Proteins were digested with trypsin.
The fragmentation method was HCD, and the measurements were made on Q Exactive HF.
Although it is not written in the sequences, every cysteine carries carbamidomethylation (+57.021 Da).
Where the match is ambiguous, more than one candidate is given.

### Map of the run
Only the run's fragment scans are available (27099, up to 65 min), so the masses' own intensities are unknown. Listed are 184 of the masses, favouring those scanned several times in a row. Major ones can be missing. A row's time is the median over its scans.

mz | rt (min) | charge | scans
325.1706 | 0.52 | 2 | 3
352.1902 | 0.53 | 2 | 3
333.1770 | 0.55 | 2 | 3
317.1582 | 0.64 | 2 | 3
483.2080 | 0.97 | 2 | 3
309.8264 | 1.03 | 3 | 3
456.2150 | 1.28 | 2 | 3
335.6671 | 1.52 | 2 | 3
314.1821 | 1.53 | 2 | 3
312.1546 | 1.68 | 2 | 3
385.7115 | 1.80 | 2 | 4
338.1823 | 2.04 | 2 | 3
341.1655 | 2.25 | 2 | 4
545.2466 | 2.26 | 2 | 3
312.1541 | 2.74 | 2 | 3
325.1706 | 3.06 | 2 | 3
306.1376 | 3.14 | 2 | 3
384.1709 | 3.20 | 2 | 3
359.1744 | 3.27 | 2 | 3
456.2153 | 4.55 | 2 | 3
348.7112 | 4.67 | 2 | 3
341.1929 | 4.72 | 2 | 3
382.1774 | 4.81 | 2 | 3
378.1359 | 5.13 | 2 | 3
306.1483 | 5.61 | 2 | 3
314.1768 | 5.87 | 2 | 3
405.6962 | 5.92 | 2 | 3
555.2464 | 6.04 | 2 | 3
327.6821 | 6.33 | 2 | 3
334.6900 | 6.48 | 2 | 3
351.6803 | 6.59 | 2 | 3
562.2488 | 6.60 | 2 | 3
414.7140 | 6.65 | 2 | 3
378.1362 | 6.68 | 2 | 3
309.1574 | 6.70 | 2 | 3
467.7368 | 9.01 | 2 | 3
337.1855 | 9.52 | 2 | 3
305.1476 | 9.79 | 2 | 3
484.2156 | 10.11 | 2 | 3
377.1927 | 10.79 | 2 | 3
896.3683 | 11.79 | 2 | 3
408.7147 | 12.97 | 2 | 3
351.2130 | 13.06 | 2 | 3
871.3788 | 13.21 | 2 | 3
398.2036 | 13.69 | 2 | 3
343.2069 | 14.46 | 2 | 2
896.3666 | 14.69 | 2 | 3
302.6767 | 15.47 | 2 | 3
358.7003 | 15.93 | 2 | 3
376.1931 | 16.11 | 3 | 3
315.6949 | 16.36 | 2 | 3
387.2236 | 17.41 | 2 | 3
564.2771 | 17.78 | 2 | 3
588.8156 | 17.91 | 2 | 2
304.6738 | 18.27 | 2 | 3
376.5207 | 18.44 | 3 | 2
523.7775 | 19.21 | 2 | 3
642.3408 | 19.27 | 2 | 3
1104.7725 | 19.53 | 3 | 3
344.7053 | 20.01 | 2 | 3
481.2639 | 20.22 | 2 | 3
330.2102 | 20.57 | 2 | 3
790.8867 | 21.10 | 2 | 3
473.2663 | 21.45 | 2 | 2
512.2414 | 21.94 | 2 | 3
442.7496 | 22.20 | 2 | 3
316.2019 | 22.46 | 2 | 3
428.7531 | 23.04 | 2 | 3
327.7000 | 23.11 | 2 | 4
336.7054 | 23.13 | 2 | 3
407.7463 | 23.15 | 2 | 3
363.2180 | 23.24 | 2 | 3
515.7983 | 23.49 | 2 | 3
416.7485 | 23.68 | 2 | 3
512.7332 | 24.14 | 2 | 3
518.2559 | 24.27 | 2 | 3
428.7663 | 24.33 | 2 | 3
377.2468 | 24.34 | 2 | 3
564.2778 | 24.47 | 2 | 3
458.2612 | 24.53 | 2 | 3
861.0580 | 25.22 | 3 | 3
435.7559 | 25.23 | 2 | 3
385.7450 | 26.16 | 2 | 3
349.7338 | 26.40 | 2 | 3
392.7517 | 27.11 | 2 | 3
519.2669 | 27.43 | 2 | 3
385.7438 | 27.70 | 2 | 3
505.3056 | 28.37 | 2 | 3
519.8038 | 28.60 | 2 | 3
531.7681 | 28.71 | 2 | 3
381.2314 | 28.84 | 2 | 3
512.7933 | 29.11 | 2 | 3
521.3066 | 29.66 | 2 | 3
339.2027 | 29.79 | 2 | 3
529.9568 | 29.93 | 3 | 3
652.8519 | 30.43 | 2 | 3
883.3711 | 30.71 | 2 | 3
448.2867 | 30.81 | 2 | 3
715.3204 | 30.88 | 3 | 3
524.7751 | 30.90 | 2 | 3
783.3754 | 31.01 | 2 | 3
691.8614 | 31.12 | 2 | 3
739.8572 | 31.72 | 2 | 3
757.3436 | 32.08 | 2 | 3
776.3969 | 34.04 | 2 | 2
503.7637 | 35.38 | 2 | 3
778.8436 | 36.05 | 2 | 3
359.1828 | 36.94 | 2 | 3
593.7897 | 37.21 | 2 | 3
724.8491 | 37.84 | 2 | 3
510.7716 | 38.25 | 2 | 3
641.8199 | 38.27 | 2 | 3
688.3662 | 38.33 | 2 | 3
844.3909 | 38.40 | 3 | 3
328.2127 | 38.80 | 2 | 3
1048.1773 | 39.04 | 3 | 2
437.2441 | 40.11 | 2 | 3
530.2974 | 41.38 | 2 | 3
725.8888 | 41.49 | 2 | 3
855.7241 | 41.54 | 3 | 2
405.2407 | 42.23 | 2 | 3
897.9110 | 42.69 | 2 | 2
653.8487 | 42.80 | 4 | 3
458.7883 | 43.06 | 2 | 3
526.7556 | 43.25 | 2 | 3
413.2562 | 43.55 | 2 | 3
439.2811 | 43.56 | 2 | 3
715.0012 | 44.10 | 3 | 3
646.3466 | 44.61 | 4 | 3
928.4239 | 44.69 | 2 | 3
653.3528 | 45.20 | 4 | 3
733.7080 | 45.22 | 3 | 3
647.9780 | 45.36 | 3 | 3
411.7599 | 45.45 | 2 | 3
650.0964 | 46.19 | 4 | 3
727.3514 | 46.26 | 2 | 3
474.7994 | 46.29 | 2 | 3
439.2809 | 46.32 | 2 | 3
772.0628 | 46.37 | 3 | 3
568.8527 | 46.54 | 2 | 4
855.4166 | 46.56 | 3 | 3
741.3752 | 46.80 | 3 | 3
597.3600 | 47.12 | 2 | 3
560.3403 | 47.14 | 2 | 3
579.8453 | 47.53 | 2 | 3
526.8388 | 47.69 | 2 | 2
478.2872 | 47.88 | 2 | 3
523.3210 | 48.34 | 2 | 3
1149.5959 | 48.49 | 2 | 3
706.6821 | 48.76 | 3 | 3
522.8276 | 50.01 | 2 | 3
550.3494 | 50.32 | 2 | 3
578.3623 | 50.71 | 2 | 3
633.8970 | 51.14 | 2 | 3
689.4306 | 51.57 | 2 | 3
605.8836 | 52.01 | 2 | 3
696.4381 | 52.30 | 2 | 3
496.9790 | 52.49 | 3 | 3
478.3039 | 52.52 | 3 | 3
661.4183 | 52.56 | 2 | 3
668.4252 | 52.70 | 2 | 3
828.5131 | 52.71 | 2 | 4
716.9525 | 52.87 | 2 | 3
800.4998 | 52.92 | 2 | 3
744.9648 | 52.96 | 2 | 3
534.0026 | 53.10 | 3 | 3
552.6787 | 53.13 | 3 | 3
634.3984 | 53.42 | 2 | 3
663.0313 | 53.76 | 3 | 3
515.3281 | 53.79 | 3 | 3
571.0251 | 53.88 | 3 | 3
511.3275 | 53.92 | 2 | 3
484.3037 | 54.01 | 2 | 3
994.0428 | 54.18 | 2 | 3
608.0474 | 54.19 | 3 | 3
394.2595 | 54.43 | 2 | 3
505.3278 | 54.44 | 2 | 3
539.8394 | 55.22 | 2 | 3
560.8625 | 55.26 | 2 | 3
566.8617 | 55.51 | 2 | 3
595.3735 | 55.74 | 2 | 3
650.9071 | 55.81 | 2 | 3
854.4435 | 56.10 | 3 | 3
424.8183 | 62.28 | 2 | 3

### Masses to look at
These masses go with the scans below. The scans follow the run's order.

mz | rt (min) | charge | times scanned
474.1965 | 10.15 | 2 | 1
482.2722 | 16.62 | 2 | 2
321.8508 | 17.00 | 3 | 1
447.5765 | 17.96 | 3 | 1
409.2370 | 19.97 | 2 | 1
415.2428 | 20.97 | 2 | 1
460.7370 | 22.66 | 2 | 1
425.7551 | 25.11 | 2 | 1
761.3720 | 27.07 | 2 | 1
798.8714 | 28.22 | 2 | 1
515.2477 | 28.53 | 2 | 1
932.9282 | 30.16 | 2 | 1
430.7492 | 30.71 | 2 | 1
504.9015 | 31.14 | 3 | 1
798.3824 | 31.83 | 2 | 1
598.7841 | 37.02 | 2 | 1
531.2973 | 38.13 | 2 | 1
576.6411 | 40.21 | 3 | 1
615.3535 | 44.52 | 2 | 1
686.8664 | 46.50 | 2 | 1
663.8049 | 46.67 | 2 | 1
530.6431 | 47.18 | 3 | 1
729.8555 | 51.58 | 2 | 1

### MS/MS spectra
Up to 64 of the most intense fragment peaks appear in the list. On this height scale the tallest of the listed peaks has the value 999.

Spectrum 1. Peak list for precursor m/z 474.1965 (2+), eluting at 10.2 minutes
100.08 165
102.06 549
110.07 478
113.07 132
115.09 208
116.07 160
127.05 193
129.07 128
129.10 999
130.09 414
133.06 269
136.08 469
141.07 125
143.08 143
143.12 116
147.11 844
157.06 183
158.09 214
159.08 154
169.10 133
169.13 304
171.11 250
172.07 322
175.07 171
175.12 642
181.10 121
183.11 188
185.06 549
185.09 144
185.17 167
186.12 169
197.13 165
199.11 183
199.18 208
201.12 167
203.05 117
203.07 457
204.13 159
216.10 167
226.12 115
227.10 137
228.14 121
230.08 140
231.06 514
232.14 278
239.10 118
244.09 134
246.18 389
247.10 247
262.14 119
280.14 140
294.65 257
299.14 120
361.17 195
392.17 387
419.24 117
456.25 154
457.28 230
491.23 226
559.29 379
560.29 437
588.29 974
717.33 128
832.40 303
Candidate: DDEPVCGR
Posterior probability: 99%
Peak assignments:
* 102.06 = Imm-E
* 158.09 = y1-NH3
* 175.12 = y1
* 203.07 = a2
* 231.06 = b2
* 232.14 = y2
* 294.65 = y5^2+
* 392.17 = y3
* 491.23 = y4
* 588.29 = y5
* 717.33 = y6

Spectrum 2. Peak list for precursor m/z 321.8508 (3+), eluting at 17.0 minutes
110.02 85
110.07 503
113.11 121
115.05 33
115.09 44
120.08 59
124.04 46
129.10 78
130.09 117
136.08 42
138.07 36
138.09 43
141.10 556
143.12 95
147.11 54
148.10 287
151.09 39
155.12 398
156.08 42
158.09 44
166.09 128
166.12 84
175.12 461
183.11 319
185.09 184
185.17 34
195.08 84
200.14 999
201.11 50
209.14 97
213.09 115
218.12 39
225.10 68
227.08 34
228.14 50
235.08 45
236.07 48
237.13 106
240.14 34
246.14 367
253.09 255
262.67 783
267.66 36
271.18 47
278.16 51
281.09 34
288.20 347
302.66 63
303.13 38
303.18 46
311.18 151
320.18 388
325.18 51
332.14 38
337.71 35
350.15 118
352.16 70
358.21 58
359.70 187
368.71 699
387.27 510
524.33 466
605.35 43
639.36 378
Candidate: NIPDHVIR
Posterior probability: 99%
Peak assignments:
* 110.07 = Imm-H
* 158.09 = y1-NH3
* 175.12 = y1
* 185.09 = int. PD-CO
* 200.14 = a2
* 209.14 = int. HV-CO
* 213.09 = int. PD
* 225.10 = int. DH-CO
* 228.14 = b2
* 237.13 = int. HV
* 246.14 = y6^3+
* 253.09 = int. DH
* 262.67 = y4^2+
* 271.18 = y2-NH3
* 288.20 = y2
* 311.18 = y5-H2O^2+
* 320.18 = y5^2+
* 350.15 = int. PDH
* 352.16 = int. DHV
* 359.70 = y6-H2O^2+
* 368.71 = y6^2+
* 387.27 = y3
* 524.33 = y4
* 639.36 = y5

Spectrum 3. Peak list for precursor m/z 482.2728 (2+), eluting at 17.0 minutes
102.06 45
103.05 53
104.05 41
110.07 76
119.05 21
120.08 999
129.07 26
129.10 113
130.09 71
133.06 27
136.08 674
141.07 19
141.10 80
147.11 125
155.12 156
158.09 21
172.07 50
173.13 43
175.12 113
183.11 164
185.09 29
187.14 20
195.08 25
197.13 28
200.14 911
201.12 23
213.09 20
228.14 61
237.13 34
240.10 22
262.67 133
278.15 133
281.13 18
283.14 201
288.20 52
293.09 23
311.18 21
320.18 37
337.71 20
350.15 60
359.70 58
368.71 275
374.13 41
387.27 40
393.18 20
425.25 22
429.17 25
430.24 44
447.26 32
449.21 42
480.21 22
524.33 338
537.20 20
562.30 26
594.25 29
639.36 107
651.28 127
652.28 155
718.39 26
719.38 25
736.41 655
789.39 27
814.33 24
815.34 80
The same neutral mass as scan 2, in a different charge state and at about the same time. The peaks in common include that scan's y1, y2, y3, y4, y4^2+, y5, y5^2+ and y6^2+.
Candidate: NIPDHVIR
Posterior probability: 99%
Peak assignments:
* 110.07 = Imm-H
* 158.09 = y1-NH3
* 175.12 = y1
* 185.09 = int. PD-CO
* 200.14 = a2
* 213.09 = int. PD
* 228.14 = b2
* 237.13 = int. HV
* 262.67 = y4^2+
* 288.20 = y2
* 311.18 = y5-H2O^2+
* 320.18 = y5^2+
* 350.15 = int. PDH
* 359.70 = y6-H2O^2+
* 368.71 = y6^2+
* 387.27 = y3
* 425.25 = y7^2+
* 449.21 = int. PDHV
* 524.33 = y4
* 562.30 = int. PDHVI
* 639.36 = y5
* 718.39 = y6-H2O
* 719.38 = y6-NH3
* 736.41 = y6

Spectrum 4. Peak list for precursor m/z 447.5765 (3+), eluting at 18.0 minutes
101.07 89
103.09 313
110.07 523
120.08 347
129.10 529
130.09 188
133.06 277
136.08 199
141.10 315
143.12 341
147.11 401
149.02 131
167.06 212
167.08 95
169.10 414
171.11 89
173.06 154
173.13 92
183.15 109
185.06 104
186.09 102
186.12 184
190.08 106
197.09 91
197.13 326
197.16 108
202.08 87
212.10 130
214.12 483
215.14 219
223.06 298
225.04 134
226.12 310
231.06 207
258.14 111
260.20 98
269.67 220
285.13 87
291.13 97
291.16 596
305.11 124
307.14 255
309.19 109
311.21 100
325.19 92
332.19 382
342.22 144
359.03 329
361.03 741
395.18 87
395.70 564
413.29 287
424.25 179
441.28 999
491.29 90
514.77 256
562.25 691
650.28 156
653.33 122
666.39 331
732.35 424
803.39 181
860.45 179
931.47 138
Candidate: KVNVPAGIDDGQK
Posterior probability: 99%
Peak assignments:
* 101.07 = Imm-Q
* 129.10 = y1-H2O
* 130.09 = y1-NH3
* 147.11 = y1
* 226.12 = int. PAG
* 258.14 = y2-NH3
* 269.67 = b5^2+
* 325.19 = b3-NH3
* 332.19 = y3
* 342.22 = b3
* 413.29 = a4
* 424.25 = b4-NH3
* 441.28 = b4
* 562.25 = y5
* 666.39 = b7
* 732.35 = y7
* 803.39 = y8

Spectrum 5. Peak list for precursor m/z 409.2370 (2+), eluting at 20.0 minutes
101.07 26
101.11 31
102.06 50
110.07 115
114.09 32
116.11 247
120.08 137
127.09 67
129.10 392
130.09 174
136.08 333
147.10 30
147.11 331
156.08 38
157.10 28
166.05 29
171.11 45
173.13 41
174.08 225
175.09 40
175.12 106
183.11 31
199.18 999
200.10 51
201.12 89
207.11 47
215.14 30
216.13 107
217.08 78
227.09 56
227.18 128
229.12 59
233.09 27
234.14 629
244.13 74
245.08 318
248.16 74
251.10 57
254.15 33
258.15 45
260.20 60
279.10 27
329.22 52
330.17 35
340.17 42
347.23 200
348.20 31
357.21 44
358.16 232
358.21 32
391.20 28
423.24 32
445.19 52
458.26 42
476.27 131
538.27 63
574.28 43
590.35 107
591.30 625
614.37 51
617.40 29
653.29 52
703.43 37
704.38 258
Candidate: LIDEISK
Posterior probability: 99%
Peak assignments:
* 101.11 = Imm-K
* 102.06 = Imm-E
* 129.10 = y1-H2O
* 130.09 = y1-NH3
* 147.11 = y1
* 173.13 = int. IS-CO
* 183.11 = int. IS-H2O
* 199.18 = a2
* 201.12 = int. IS
* 216.13 = y2-H2O
* 217.08 = int. DE-CO
* 227.18 = b2
* 229.12 = int. ID
* 234.14 = y2
* 245.08 = int. DE
* 329.22 = y3-H2O
* 330.17 = int. EIS
* 347.23 = y3
* 358.16 = int. IDE
* 445.19 = int. DEIS
* 458.26 = y4-H2O
* 476.27 = y4
* 574.28 = y5-NH3
* 591.30 = y5
* 704.38 = y6

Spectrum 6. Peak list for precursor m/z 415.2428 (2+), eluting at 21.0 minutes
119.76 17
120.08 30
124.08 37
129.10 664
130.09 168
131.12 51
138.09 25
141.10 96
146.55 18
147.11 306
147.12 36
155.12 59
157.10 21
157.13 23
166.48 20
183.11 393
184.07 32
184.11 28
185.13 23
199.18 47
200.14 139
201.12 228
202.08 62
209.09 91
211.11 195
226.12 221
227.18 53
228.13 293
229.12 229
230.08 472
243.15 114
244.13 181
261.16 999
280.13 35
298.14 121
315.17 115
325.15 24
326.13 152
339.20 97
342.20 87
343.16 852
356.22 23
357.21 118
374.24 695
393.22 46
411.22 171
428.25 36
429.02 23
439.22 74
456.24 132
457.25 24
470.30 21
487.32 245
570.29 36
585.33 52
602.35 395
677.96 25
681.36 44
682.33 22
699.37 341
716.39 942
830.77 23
Candidate: INDILNK
Posterior probability: 99%
Peak assignments:
* 129.10 = y1-H2O
* 130.09 = y1-NH3
* 147.11 = y1
* 199.18 = int. IL-CO
* 200.14 = a2
* 201.12 = int. DI-CO
* 202.08 = int. ND-CO
* 211.11 = b2-NH3
* 227.18 = int. IL
* 228.13 = b2
* 229.12 = int. DI
* 230.08 = int. ND
* 243.15 = y2-H2O
* 244.13 = y2-NH3
* 261.16 = y2
* 315.17 = a3
* 325.15 = b3-H2O
* 326.13 = b3-NH3
* 342.20 = int. DIL
* 343.16 = b3
* 357.21 = y3-NH3
* 374.24 = y3
* 428.25 = a4
* 439.22 = b4-NH3
* 456.24 = b4
* 470.30 = y4-NH3
* 487.32 = y4
* 602.35 = y5
* 699.37 = y6-NH3
* 716.39 = y6

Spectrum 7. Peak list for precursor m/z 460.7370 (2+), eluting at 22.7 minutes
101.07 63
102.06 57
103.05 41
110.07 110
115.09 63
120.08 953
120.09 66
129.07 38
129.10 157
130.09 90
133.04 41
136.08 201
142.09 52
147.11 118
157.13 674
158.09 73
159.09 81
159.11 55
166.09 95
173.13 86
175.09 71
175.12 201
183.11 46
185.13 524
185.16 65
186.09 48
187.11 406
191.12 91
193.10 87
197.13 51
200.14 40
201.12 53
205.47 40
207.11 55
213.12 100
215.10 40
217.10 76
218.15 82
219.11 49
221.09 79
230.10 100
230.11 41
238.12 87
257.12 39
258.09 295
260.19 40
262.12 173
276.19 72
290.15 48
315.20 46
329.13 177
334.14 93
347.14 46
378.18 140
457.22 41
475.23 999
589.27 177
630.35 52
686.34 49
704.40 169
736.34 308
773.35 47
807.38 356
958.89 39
Candidate: IAFNPCAK
Posterior probability: 99%
Peak assignments:
* 120.08 = Imm-F
* 129.10 = y1-H2O
* 130.09 = y1-NH3
* 133.04 = Imm-C(cam)
* 147.11 = y1
* 157.13 = a2
* 185.13 = b2
* 191.12 = int. AF-CO
* 200.14 = y2-H2O
* 201.12 = y2-NH3
* 218.15 = y2
* 219.11 = int. AF
* 230.10 = int. PC-CO
* 238.12 = y4^2+
* 258.09 = int. PC
* 262.12 = int. FN
* 329.13 = int. PCA
* 378.18 = y3
* 475.23 = y4
* 589.27 = y5
* 736.34 = y6
* 807.38 = y7

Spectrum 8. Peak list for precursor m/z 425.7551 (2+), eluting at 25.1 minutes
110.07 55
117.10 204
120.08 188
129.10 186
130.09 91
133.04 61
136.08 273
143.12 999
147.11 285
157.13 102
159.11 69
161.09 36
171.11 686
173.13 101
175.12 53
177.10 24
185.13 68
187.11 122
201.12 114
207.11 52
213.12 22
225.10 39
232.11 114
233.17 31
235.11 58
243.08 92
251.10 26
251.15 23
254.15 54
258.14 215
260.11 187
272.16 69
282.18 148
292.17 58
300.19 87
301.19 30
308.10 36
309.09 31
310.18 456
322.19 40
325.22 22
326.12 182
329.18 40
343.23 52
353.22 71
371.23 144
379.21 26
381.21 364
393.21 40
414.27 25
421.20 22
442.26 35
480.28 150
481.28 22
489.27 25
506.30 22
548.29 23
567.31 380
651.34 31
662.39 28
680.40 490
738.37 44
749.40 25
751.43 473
Candidate: VALSVAYK
Posterior probability: 99%
Peak assignments:
* 129.10 = y1-H2O
* 130.09 = y1-NH3
* 136.08 = Imm-Y
* 143.12 = a2
* 147.11 = y1
* 157.13 = int. AL-CO
* 159.11 = int. SV-CO
* 171.11 = b2
* 173.13 = int. LS-CO
* 185.13 = int. AL
* 187.11 = int. SV
* 201.12 = int. LS
* 207.11 = int. AY-CO
* 235.11 = int. AY
* 254.15 = int. ALS-H2O
* 258.14 = int. SVA
* 272.16 = int. ALS
* 282.18 = int. LSV-H2O
* 292.17 = y2-H2O
* 300.19 = int. LSV
* 310.18 = y2
* 343.23 = a4
* 353.22 = b4-H2O
* 371.23 = b4
* 381.21 = y3
* 421.20 = int. SVAY
* 480.28 = y4
* 567.31 = y5
* 662.39 = y6-H2O
* 680.40 = y6
* 751.43 = y7

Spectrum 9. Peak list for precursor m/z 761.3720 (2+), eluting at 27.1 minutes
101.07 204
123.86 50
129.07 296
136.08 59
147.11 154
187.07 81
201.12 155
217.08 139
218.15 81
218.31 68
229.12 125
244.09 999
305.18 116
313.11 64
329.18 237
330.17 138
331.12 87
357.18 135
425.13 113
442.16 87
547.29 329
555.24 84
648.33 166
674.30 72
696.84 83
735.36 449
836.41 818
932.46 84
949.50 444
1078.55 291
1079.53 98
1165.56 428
Candidate: GADLSELTSTGGQSAK
Posterior probability: 99%
Peak assignments:
* 101.07 = a2
* 129.07 = b2
* 147.11 = y1
* 187.07 = int. AD
* 201.12 = y2-NH3
* 217.08 = int. SE
* 218.15 = y2
* 229.12 = int. DL
* 244.09 = b3
* 305.18 = y3
* 329.18 = a4
* 330.17 = int. LSE
* 357.18 = b4
* 547.29 = y6
* 555.24 = b6-H2O
* 648.33 = y7
* 735.36 = y8
* 836.41 = y9
* 932.46 = y10-NH3
* 949.50 = y10
* 1078.55 = y11
* 1165.56 = y12

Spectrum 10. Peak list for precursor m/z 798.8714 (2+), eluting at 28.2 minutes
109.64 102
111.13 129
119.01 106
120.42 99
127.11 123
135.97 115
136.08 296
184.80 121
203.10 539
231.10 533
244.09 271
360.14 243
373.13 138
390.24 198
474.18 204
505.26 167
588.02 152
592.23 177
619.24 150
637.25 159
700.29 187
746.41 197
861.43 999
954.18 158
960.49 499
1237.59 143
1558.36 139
Candidate: TEENYVN(deam)GALDGVSK
Posterior probability: 99%
Peak assignments:
* 136.08 = Imm-Y
* 203.10 = a2
* 231.10 = b2
* 244.09 = int. EN
* 360.14 = b3
* 390.24 = y4
* 474.18 = b4
* 505.26 = y5
* 619.24 = b5-H2O
* 637.25 = b5
* 746.41 = y8
* 861.43 = y9
* 960.49 = y10
* 1237.59 = y12

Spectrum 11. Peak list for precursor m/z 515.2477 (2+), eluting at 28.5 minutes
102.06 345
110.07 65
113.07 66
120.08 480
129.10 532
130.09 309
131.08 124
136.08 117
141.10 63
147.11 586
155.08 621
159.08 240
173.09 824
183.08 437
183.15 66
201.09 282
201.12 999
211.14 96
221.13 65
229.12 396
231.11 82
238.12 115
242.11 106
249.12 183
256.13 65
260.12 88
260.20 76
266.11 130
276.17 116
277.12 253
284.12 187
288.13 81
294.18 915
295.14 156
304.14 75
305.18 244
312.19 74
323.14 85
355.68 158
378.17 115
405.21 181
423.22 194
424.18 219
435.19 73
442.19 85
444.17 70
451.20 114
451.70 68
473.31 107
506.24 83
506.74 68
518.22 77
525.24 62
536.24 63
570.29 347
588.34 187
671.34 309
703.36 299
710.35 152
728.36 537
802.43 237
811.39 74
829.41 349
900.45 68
Candidate: EATGTFEFK
Posterior probability: 99%
Peak assignments:
* 102.06 = a1
* 120.08 = Imm-F
* 129.10 = y1-H2O
* 130.09 = y1-NH3
* 131.08 = int. TG-CO
* 147.11 = y1
* 159.08 = int. TG
* 173.09 = a2
* 183.08 = b2-H2O
* 201.09 = b2
* 221.13 = int. TF-CO
* 231.11 = int. TF-H2O
* 242.11 = int. TGT-H2O
* 249.12 = int. TF
* 260.12 = int. TGT
* 276.17 = y2-H2O
* 277.12 = int. FE
* 284.12 = b3-H2O
* 294.18 = y2
* 355.68 = y6-H2O^2+
* 405.21 = y3-H2O
* 423.22 = y3
* 435.19 = int. GTFE
* 442.19 = b5-H2O
* 506.24 = precursor-H2O^2+
* 506.74 = precursor-NH3^2+
* 570.29 = y4
* 671.34 = y5
* 710.35 = y6-H2O
* 728.36 = y6
* 811.39 = y7-H2O
* 829.41 = y7
* 900.45 = y8

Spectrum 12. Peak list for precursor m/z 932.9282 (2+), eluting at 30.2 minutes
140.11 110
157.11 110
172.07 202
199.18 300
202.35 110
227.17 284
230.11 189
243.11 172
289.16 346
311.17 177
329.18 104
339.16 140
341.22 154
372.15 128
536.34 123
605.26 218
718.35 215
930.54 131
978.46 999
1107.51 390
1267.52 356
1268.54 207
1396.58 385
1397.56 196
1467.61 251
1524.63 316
Candidate: ILNGAECEPYLNSDNR
Posterior probability: 99%
Peak assignments:
* 172.07 = int. NG
* 199.18 = a2
* 227.17 = b2
* 243.11 = int. NGA
* 289.16 = y2
* 341.22 = b3
* 605.26 = y5
* 718.35 = y6
* 978.46 = y8
* 1107.51 = y9
* 1267.52 = y10
* 1396.58 = y11
* 1467.61 = y12
* 1524.63 = y13

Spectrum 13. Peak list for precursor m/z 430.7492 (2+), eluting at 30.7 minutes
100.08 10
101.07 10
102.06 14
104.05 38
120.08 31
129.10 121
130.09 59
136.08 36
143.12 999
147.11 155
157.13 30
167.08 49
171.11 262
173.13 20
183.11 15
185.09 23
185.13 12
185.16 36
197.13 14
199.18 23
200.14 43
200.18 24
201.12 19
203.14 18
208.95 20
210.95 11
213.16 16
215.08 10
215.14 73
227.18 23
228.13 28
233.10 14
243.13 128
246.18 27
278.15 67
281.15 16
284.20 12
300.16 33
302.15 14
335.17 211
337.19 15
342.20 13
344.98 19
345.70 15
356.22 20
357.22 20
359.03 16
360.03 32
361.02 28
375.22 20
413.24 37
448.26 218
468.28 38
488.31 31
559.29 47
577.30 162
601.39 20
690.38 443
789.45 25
Candidate: AVLEIGMK
Posterior probability: 99%
Peak assignments:
* 102.06 = Imm-E
* 104.05 = Imm-M
* 129.10 = y1-H2O
* 130.09 = y1-NH3
* 143.12 = a2
* 147.11 = y1
* 171.11 = b2
* 185.16 = int. VL-CO
* 213.16 = int. VL
* 215.14 = int. LE-CO
* 243.13 = int. LE
* 278.15 = y2
* 284.20 = b3
* 300.16 = int. EIG
* 302.15 = int. IGM
* 335.17 = y3
* 337.19 = y6-NH3^2+
* 342.20 = int. VLE
* 345.70 = y6^2+
* 356.22 = int. LEI
* 413.24 = b4
* 448.26 = y4
* 559.29 = y5-H2O
* 577.30 = y5
* 690.38 = y6
* 789.45 = y7

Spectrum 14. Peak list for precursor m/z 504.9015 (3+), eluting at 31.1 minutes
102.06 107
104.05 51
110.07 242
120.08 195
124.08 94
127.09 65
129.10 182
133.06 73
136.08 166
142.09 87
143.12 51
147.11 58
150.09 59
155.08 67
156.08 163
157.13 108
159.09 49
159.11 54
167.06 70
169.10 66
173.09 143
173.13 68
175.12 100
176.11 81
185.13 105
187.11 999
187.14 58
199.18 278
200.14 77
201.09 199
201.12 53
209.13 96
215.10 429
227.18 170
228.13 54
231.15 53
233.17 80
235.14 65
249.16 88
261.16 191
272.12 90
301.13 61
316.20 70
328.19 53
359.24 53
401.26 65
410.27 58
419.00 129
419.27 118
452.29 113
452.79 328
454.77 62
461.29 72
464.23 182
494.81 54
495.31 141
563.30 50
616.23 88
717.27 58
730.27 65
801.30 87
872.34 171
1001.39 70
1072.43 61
Candidate: DVLLAEAANCHYH
Posterior probability: 99%
Peak assignments:
* 102.06 = Imm-E
* 110.07 = Imm-H
* 136.08 = Imm-Y
* 156.08 = y1
* 187.11 = a2
* 215.10 = b2
* 272.12 = int. AEA
* 301.13 = y2-H2O
* 328.19 = b3
* 616.23 = y4
* 730.27 = y5
* 801.30 = y6
* 872.34 = y7
* 1001.39 = y8
* 1072.43 = y9

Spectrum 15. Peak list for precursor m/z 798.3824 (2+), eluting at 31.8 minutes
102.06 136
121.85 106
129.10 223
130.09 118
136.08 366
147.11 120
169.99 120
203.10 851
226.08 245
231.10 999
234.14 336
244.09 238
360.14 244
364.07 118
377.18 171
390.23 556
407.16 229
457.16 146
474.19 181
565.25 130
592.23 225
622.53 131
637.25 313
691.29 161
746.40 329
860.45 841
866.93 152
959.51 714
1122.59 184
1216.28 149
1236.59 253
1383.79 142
Relative to scan 10, this peptide measures about 0.98 Da lighter. Recurring here: scan 10's b2, b3, b4, b5, y4 and y8. Shifted by that mass: scan 10's y9 to 860.45, y10 to 959.51.
Candidate: TEENYVNGALDGVSK
Posterior probability: 99%
Peak assignments:
* 102.06 = Imm-E
* 129.10 = y1-H2O
* 130.09 = y1-NH3
* 136.08 = Imm-Y
* 147.11 = y1
* 203.10 = a2
* 226.08 = int. EN-H2O
* 231.10 = b2
* 234.14 = y2
* 244.09 = int. EN
* 360.14 = b3
* 377.18 = int. NYV
* 390.23 = y4
* 407.16 = int. ENY
* 457.16 = b4-NH3
* 474.19 = b4
* 637.25 = b5
* 746.40 = y8
* 860.45 = y9
* 959.51 = y10
* 1122.59 = y11

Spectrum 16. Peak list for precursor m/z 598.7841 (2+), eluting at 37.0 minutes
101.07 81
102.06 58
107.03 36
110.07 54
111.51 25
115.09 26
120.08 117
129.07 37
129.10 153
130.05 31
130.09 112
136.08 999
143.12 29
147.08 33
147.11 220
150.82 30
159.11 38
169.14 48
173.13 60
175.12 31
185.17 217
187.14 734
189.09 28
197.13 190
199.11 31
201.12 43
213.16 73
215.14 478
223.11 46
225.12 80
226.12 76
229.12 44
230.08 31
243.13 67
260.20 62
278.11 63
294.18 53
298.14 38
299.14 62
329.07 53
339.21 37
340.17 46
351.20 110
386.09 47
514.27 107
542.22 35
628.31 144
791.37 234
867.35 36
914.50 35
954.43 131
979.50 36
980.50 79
Candidate: ELYYNYGFK
Posterior probability: 99%
Peak assignments:
* 102.06 = a1
* 120.08 = Imm-F
* 129.10 = y1-H2O
* 130.09 = y1-NH3
* 136.08 = Imm-Y
* 147.11 = y1
* 215.14 = a2
* 225.12 = b2-H2O
* 243.13 = b2
* 278.11 = int. YN
* 294.18 = y2
* 351.20 = y3
* 514.27 = y4
* 628.31 = y5
* 791.37 = y6
* 954.43 = y7

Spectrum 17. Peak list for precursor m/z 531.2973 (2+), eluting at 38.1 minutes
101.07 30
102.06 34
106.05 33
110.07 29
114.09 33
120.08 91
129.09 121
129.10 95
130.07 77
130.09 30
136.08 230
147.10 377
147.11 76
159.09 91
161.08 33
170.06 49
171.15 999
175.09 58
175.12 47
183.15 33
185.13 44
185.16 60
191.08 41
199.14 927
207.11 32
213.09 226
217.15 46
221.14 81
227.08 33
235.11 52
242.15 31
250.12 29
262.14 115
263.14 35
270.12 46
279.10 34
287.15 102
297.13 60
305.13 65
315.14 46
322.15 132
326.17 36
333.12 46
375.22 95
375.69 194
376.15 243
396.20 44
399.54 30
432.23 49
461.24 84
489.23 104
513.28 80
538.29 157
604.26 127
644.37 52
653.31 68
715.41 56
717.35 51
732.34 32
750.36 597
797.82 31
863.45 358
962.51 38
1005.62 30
Candidate: VVLPDYLDK
Posterior probability: 99%
Peak assignments:
* 129.10 = y1-H2O
* 130.09 = y1-NH3
* 136.08 = Imm-Y
* 147.11 = y1
* 171.15 = a2
* 199.14 = b2
* 213.09 = int. PD
* 262.14 = y2
* 279.10 = int. DY
* 326.17 = int. LPD
* 375.22 = y3
* 375.69 = y6^2+
* 376.15 = int. PDY
* 432.23 = y7^2+
* 489.23 = int. LPDY
* 538.29 = y4
* 604.26 = int. PDYLD
* 653.31 = y5
* 750.36 = y6
* 863.45 = y7
* 962.51 = y8

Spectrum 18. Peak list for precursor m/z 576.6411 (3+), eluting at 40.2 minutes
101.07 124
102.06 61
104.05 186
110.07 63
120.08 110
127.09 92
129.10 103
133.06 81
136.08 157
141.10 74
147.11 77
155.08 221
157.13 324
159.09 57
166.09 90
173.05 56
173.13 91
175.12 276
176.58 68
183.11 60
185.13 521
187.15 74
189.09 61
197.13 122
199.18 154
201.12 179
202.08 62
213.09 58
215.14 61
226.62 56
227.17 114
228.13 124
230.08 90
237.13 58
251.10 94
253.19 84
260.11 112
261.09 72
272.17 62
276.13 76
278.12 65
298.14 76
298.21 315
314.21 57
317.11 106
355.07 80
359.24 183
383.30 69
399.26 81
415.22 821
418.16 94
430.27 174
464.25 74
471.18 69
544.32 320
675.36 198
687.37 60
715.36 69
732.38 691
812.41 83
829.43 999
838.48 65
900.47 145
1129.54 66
Candidate: LAILTSGGDAPGMNAAIR
Posterior probability: 99%
Peak assignments:
* 104.05 = Imm-M
* 127.09 = int. PG-CO
* 155.08 = int. PG
* 157.13 = a2
* 173.05 = int. GD
* 175.12 = y1
* 185.13 = b2
* 187.15 = int. LT-CO
* 189.09 = int. TS
* 197.13 = int. LT-H2O
* 199.18 = int. IL-CO
* 202.08 = int. SGG
* 215.14 = int. LT
* 227.17 = int. IL
* 230.08 = int. GGD
* 298.21 = b3
* 317.11 = int. SGGD
* 359.24 = y3
* 399.26 = int. AILT
* 415.22 = y8^2+
* 430.27 = y4
* 544.32 = y5
* 675.36 = y6
* 715.36 = y7-NH3
* 732.38 = y7
* 812.41 = y8-NH3
* 829.43 = y8
* 900.47 = y9
* 1129.54 = y12

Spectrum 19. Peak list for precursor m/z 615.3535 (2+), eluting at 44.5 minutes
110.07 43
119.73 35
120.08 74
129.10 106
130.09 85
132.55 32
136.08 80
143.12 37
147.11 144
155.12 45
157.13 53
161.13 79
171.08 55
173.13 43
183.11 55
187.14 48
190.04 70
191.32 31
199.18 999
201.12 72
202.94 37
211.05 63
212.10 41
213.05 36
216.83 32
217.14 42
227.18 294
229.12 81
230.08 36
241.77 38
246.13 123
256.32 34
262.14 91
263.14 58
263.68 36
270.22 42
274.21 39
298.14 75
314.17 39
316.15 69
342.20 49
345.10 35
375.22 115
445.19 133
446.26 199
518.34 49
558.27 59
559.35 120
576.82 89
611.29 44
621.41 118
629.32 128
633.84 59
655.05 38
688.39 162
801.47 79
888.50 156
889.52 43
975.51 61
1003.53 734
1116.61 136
Candidate: IIDSLELALDK
Posterior probability: 99%
Peak assignments:
* 129.10 = y1-H2O
* 130.09 = y1-NH3
* 147.11 = y1
* 173.13 = int. SL-CO
* 183.11 = int. SL-H2O
* 199.18 = a2
* 201.12 = int. SL
* 227.18 = b2
* 229.12 = int. ID
* 262.14 = y2
* 298.14 = int. IDS-H2O
* 314.17 = int. ELA
* 316.15 = int. IDS
* 342.20 = b3
* 375.22 = y3
* 445.19 = int. DSLE
* 446.26 = y4
* 559.35 = y5
* 688.39 = y6
* 801.47 = y7
* 888.50 = y8
* 1003.53 = y9
* 1116.61 = y10

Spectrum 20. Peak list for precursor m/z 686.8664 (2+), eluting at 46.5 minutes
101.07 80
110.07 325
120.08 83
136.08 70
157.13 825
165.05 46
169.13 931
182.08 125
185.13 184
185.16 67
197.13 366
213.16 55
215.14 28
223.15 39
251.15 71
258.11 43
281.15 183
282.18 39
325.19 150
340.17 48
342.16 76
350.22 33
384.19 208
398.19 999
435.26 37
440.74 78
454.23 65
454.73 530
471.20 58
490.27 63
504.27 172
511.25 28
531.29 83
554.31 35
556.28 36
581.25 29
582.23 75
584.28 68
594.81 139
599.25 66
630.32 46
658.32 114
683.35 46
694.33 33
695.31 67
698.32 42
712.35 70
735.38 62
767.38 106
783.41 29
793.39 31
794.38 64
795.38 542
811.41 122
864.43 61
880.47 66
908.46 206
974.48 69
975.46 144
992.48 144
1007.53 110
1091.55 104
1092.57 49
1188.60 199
Candidate: AIPVQEGFHIVY
Posterior probability: 99%
Peak assignments:
* 101.07 = Imm-Q
* 110.07 = Imm-H
* 120.08 = Imm-F
* 136.08 = Imm-Y
* 157.13 = a2
* 182.08 = y1
* 185.13 = b2
* 281.15 = y2
* 282.18 = b3
* 325.19 = int. PVQ
* 342.16 = int. GFH
* 350.22 = int. HIV
* 454.23 = int. PVQE
* 471.20 = int. EGFH
* 511.25 = int. PVQEG
* 531.29 = y4
* 594.81 = y10^2+
* 658.32 = int. PVQEGF
* 735.38 = y6
* 864.43 = y7
* 974.48 = y8-H2O
* 975.46 = y8-NH3
* 992.48 = y8
* 1091.55 = y9
* 1188.60 = y10

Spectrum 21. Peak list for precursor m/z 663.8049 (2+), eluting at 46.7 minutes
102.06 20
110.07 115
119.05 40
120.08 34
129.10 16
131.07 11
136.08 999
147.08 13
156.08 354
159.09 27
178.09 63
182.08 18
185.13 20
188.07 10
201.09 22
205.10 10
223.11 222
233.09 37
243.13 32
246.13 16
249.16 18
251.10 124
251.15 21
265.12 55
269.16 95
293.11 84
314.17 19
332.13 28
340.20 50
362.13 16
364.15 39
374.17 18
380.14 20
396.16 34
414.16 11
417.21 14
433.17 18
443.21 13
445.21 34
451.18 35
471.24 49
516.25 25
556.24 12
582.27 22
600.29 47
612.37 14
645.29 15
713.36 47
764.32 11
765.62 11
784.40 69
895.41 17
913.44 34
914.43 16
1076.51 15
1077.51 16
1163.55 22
Candidate: YSYEALEMALH
Posterior probability: 99%
Peak assignments:
* 102.06 = Imm-E
* 110.07 = Imm-H
* 136.08 = Imm-Y
* 156.08 = y1
* 185.13 = int. AL
* 201.09 = int. EA
* 223.11 = a2
* 233.09 = b2-H2O
* 243.13 = int. LE
* 251.10 = b2
* 251.15 = y2-H2O
* 265.12 = int. YE-CO
* 269.16 = y2
* 293.11 = int. YE
* 314.17 = int. EAL
* 332.13 = int. EMA
* 340.20 = y3
* 362.13 = int. SYE-H2O
* 364.15 = int. YEA
* 374.17 = int. LEM
* 380.14 = int. SYE
* 396.16 = b3-H2O
* 414.16 = b3
* 443.21 = int. EALE
* 445.21 = int. ALEM
* 451.18 = int. SYEA
* 471.24 = y4
* 582.27 = y10^2+
* 600.29 = y5
* 713.36 = y6
* 784.40 = y7
* 913.44 = y8
* 1076.51 = y9
* 1077.51 = y9 M+1
* 1163.55 = y10

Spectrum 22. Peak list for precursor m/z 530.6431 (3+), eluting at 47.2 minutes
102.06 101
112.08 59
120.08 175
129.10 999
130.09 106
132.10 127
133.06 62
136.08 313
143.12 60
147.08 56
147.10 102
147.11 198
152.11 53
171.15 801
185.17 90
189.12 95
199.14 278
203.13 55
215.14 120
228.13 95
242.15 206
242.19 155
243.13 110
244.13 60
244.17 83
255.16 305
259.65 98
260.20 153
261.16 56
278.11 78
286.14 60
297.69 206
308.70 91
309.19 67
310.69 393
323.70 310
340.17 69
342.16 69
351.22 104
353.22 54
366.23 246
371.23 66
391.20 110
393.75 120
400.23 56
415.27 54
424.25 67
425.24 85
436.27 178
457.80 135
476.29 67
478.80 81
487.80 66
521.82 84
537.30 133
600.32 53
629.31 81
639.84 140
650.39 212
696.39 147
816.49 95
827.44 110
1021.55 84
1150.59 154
Candidate: VVLKEEEILNYLK
Posterior probability: 99%
Peak assignments:
* 102.06 = Imm-E
* 129.10 = y1-H2O
* 130.09 = y1-NH3
* 136.08 = Imm-Y
* 147.11 = y1
* 171.15 = a2
* 199.14 = b2
* 242.19 = y2-H2O
* 260.20 = y2
* 371.23 = int. LKE
* 391.20 = int. LNY
* 537.30 = y4
* 639.84 = y10^2+
* 650.39 = y5
* 696.39 = y11^2+
* 827.44 = b7
* 1021.55 = y8
* 1150.59 = y9

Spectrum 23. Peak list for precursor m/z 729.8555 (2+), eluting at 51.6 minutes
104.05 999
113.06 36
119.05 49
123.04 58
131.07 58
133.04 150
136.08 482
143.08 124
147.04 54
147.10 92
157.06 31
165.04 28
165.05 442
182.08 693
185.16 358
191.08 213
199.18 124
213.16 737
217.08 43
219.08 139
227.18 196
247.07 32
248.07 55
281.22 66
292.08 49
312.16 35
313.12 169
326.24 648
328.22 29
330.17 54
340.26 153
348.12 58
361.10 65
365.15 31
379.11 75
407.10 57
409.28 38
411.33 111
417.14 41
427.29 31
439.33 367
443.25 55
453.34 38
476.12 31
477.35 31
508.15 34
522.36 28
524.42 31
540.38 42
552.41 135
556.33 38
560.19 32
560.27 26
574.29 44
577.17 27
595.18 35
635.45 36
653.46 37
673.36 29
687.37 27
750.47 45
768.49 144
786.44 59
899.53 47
Candidate: VLLLITDMCSMY
Posterior probability: 99%
Peak assignments:
* 104.05 = Imm-M
* 133.04 = Imm-C(cam)
* 136.08 = Imm-Y
* 182.08 = y1
* 185.16 = a2
* 191.08 = int. SM-CO
* 199.18 = int. LL-CO
* 213.16 = b2
* 217.08 = int. TD
* 219.08 = int. SM
* 227.18 = int. LL
* 247.07 = int. DM
* 248.07 = int. CS
* 292.08 = int. MC
* 312.16 = int. ITD-H2O
* 313.12 = y2
* 326.24 = b3
* 328.22 = int. LIT
* 330.17 = int. ITD
* 340.26 = int. LLL
* 348.12 = int. TDM
* 361.10 = int. MCS-H2O
* 379.11 = int. MCS
* 407.10 = int. DMC
* 411.33 = a4
* 439.33 = b4
* 443.25 = int. LITD
* 453.34 = int. LLLI
* 508.15 = int. TDMC
* 524.42 = a5
* 552.41 = b5
* 560.19 = y4
* 635.45 = b6-H2O
* 653.46 = b6
* 750.47 = b7-H2O
* 768.49 = b7
* 899.53 = b8

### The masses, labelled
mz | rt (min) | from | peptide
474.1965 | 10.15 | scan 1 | DDEPVCGR
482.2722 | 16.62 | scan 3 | NIPDHVIR
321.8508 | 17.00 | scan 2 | NIPDHVIR
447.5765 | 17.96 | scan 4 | KVNVPAGIDDGQK
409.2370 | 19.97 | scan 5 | LIDEISK
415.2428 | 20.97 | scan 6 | INDILNK
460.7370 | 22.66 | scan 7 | IAFNPCAK
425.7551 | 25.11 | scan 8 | VALSVAYK
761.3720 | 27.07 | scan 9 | GADLSELTSTGGQSAK
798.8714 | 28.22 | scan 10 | TEENYVN(deam)GALDGVSK
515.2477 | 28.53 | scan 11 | EATGTFEFK
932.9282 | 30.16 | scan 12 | ILNGAECEPYLNSDNR
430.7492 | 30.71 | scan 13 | AVLEIGMK
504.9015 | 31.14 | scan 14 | DVLLAEAANCHYH
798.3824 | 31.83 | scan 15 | TEENYVNGALDGVSK
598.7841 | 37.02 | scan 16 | ELYYNYGFK
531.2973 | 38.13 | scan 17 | VVLPDYLDK
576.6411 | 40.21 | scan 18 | LAILTSGGDAPGMNAAIR
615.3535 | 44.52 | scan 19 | IIDSLELALDK
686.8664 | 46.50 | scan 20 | AIPVQEGFHIVY
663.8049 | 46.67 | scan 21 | YSYEALEMALH
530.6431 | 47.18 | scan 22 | VVLKEEEILNYLK
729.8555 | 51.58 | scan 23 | VLLLITDMCSMY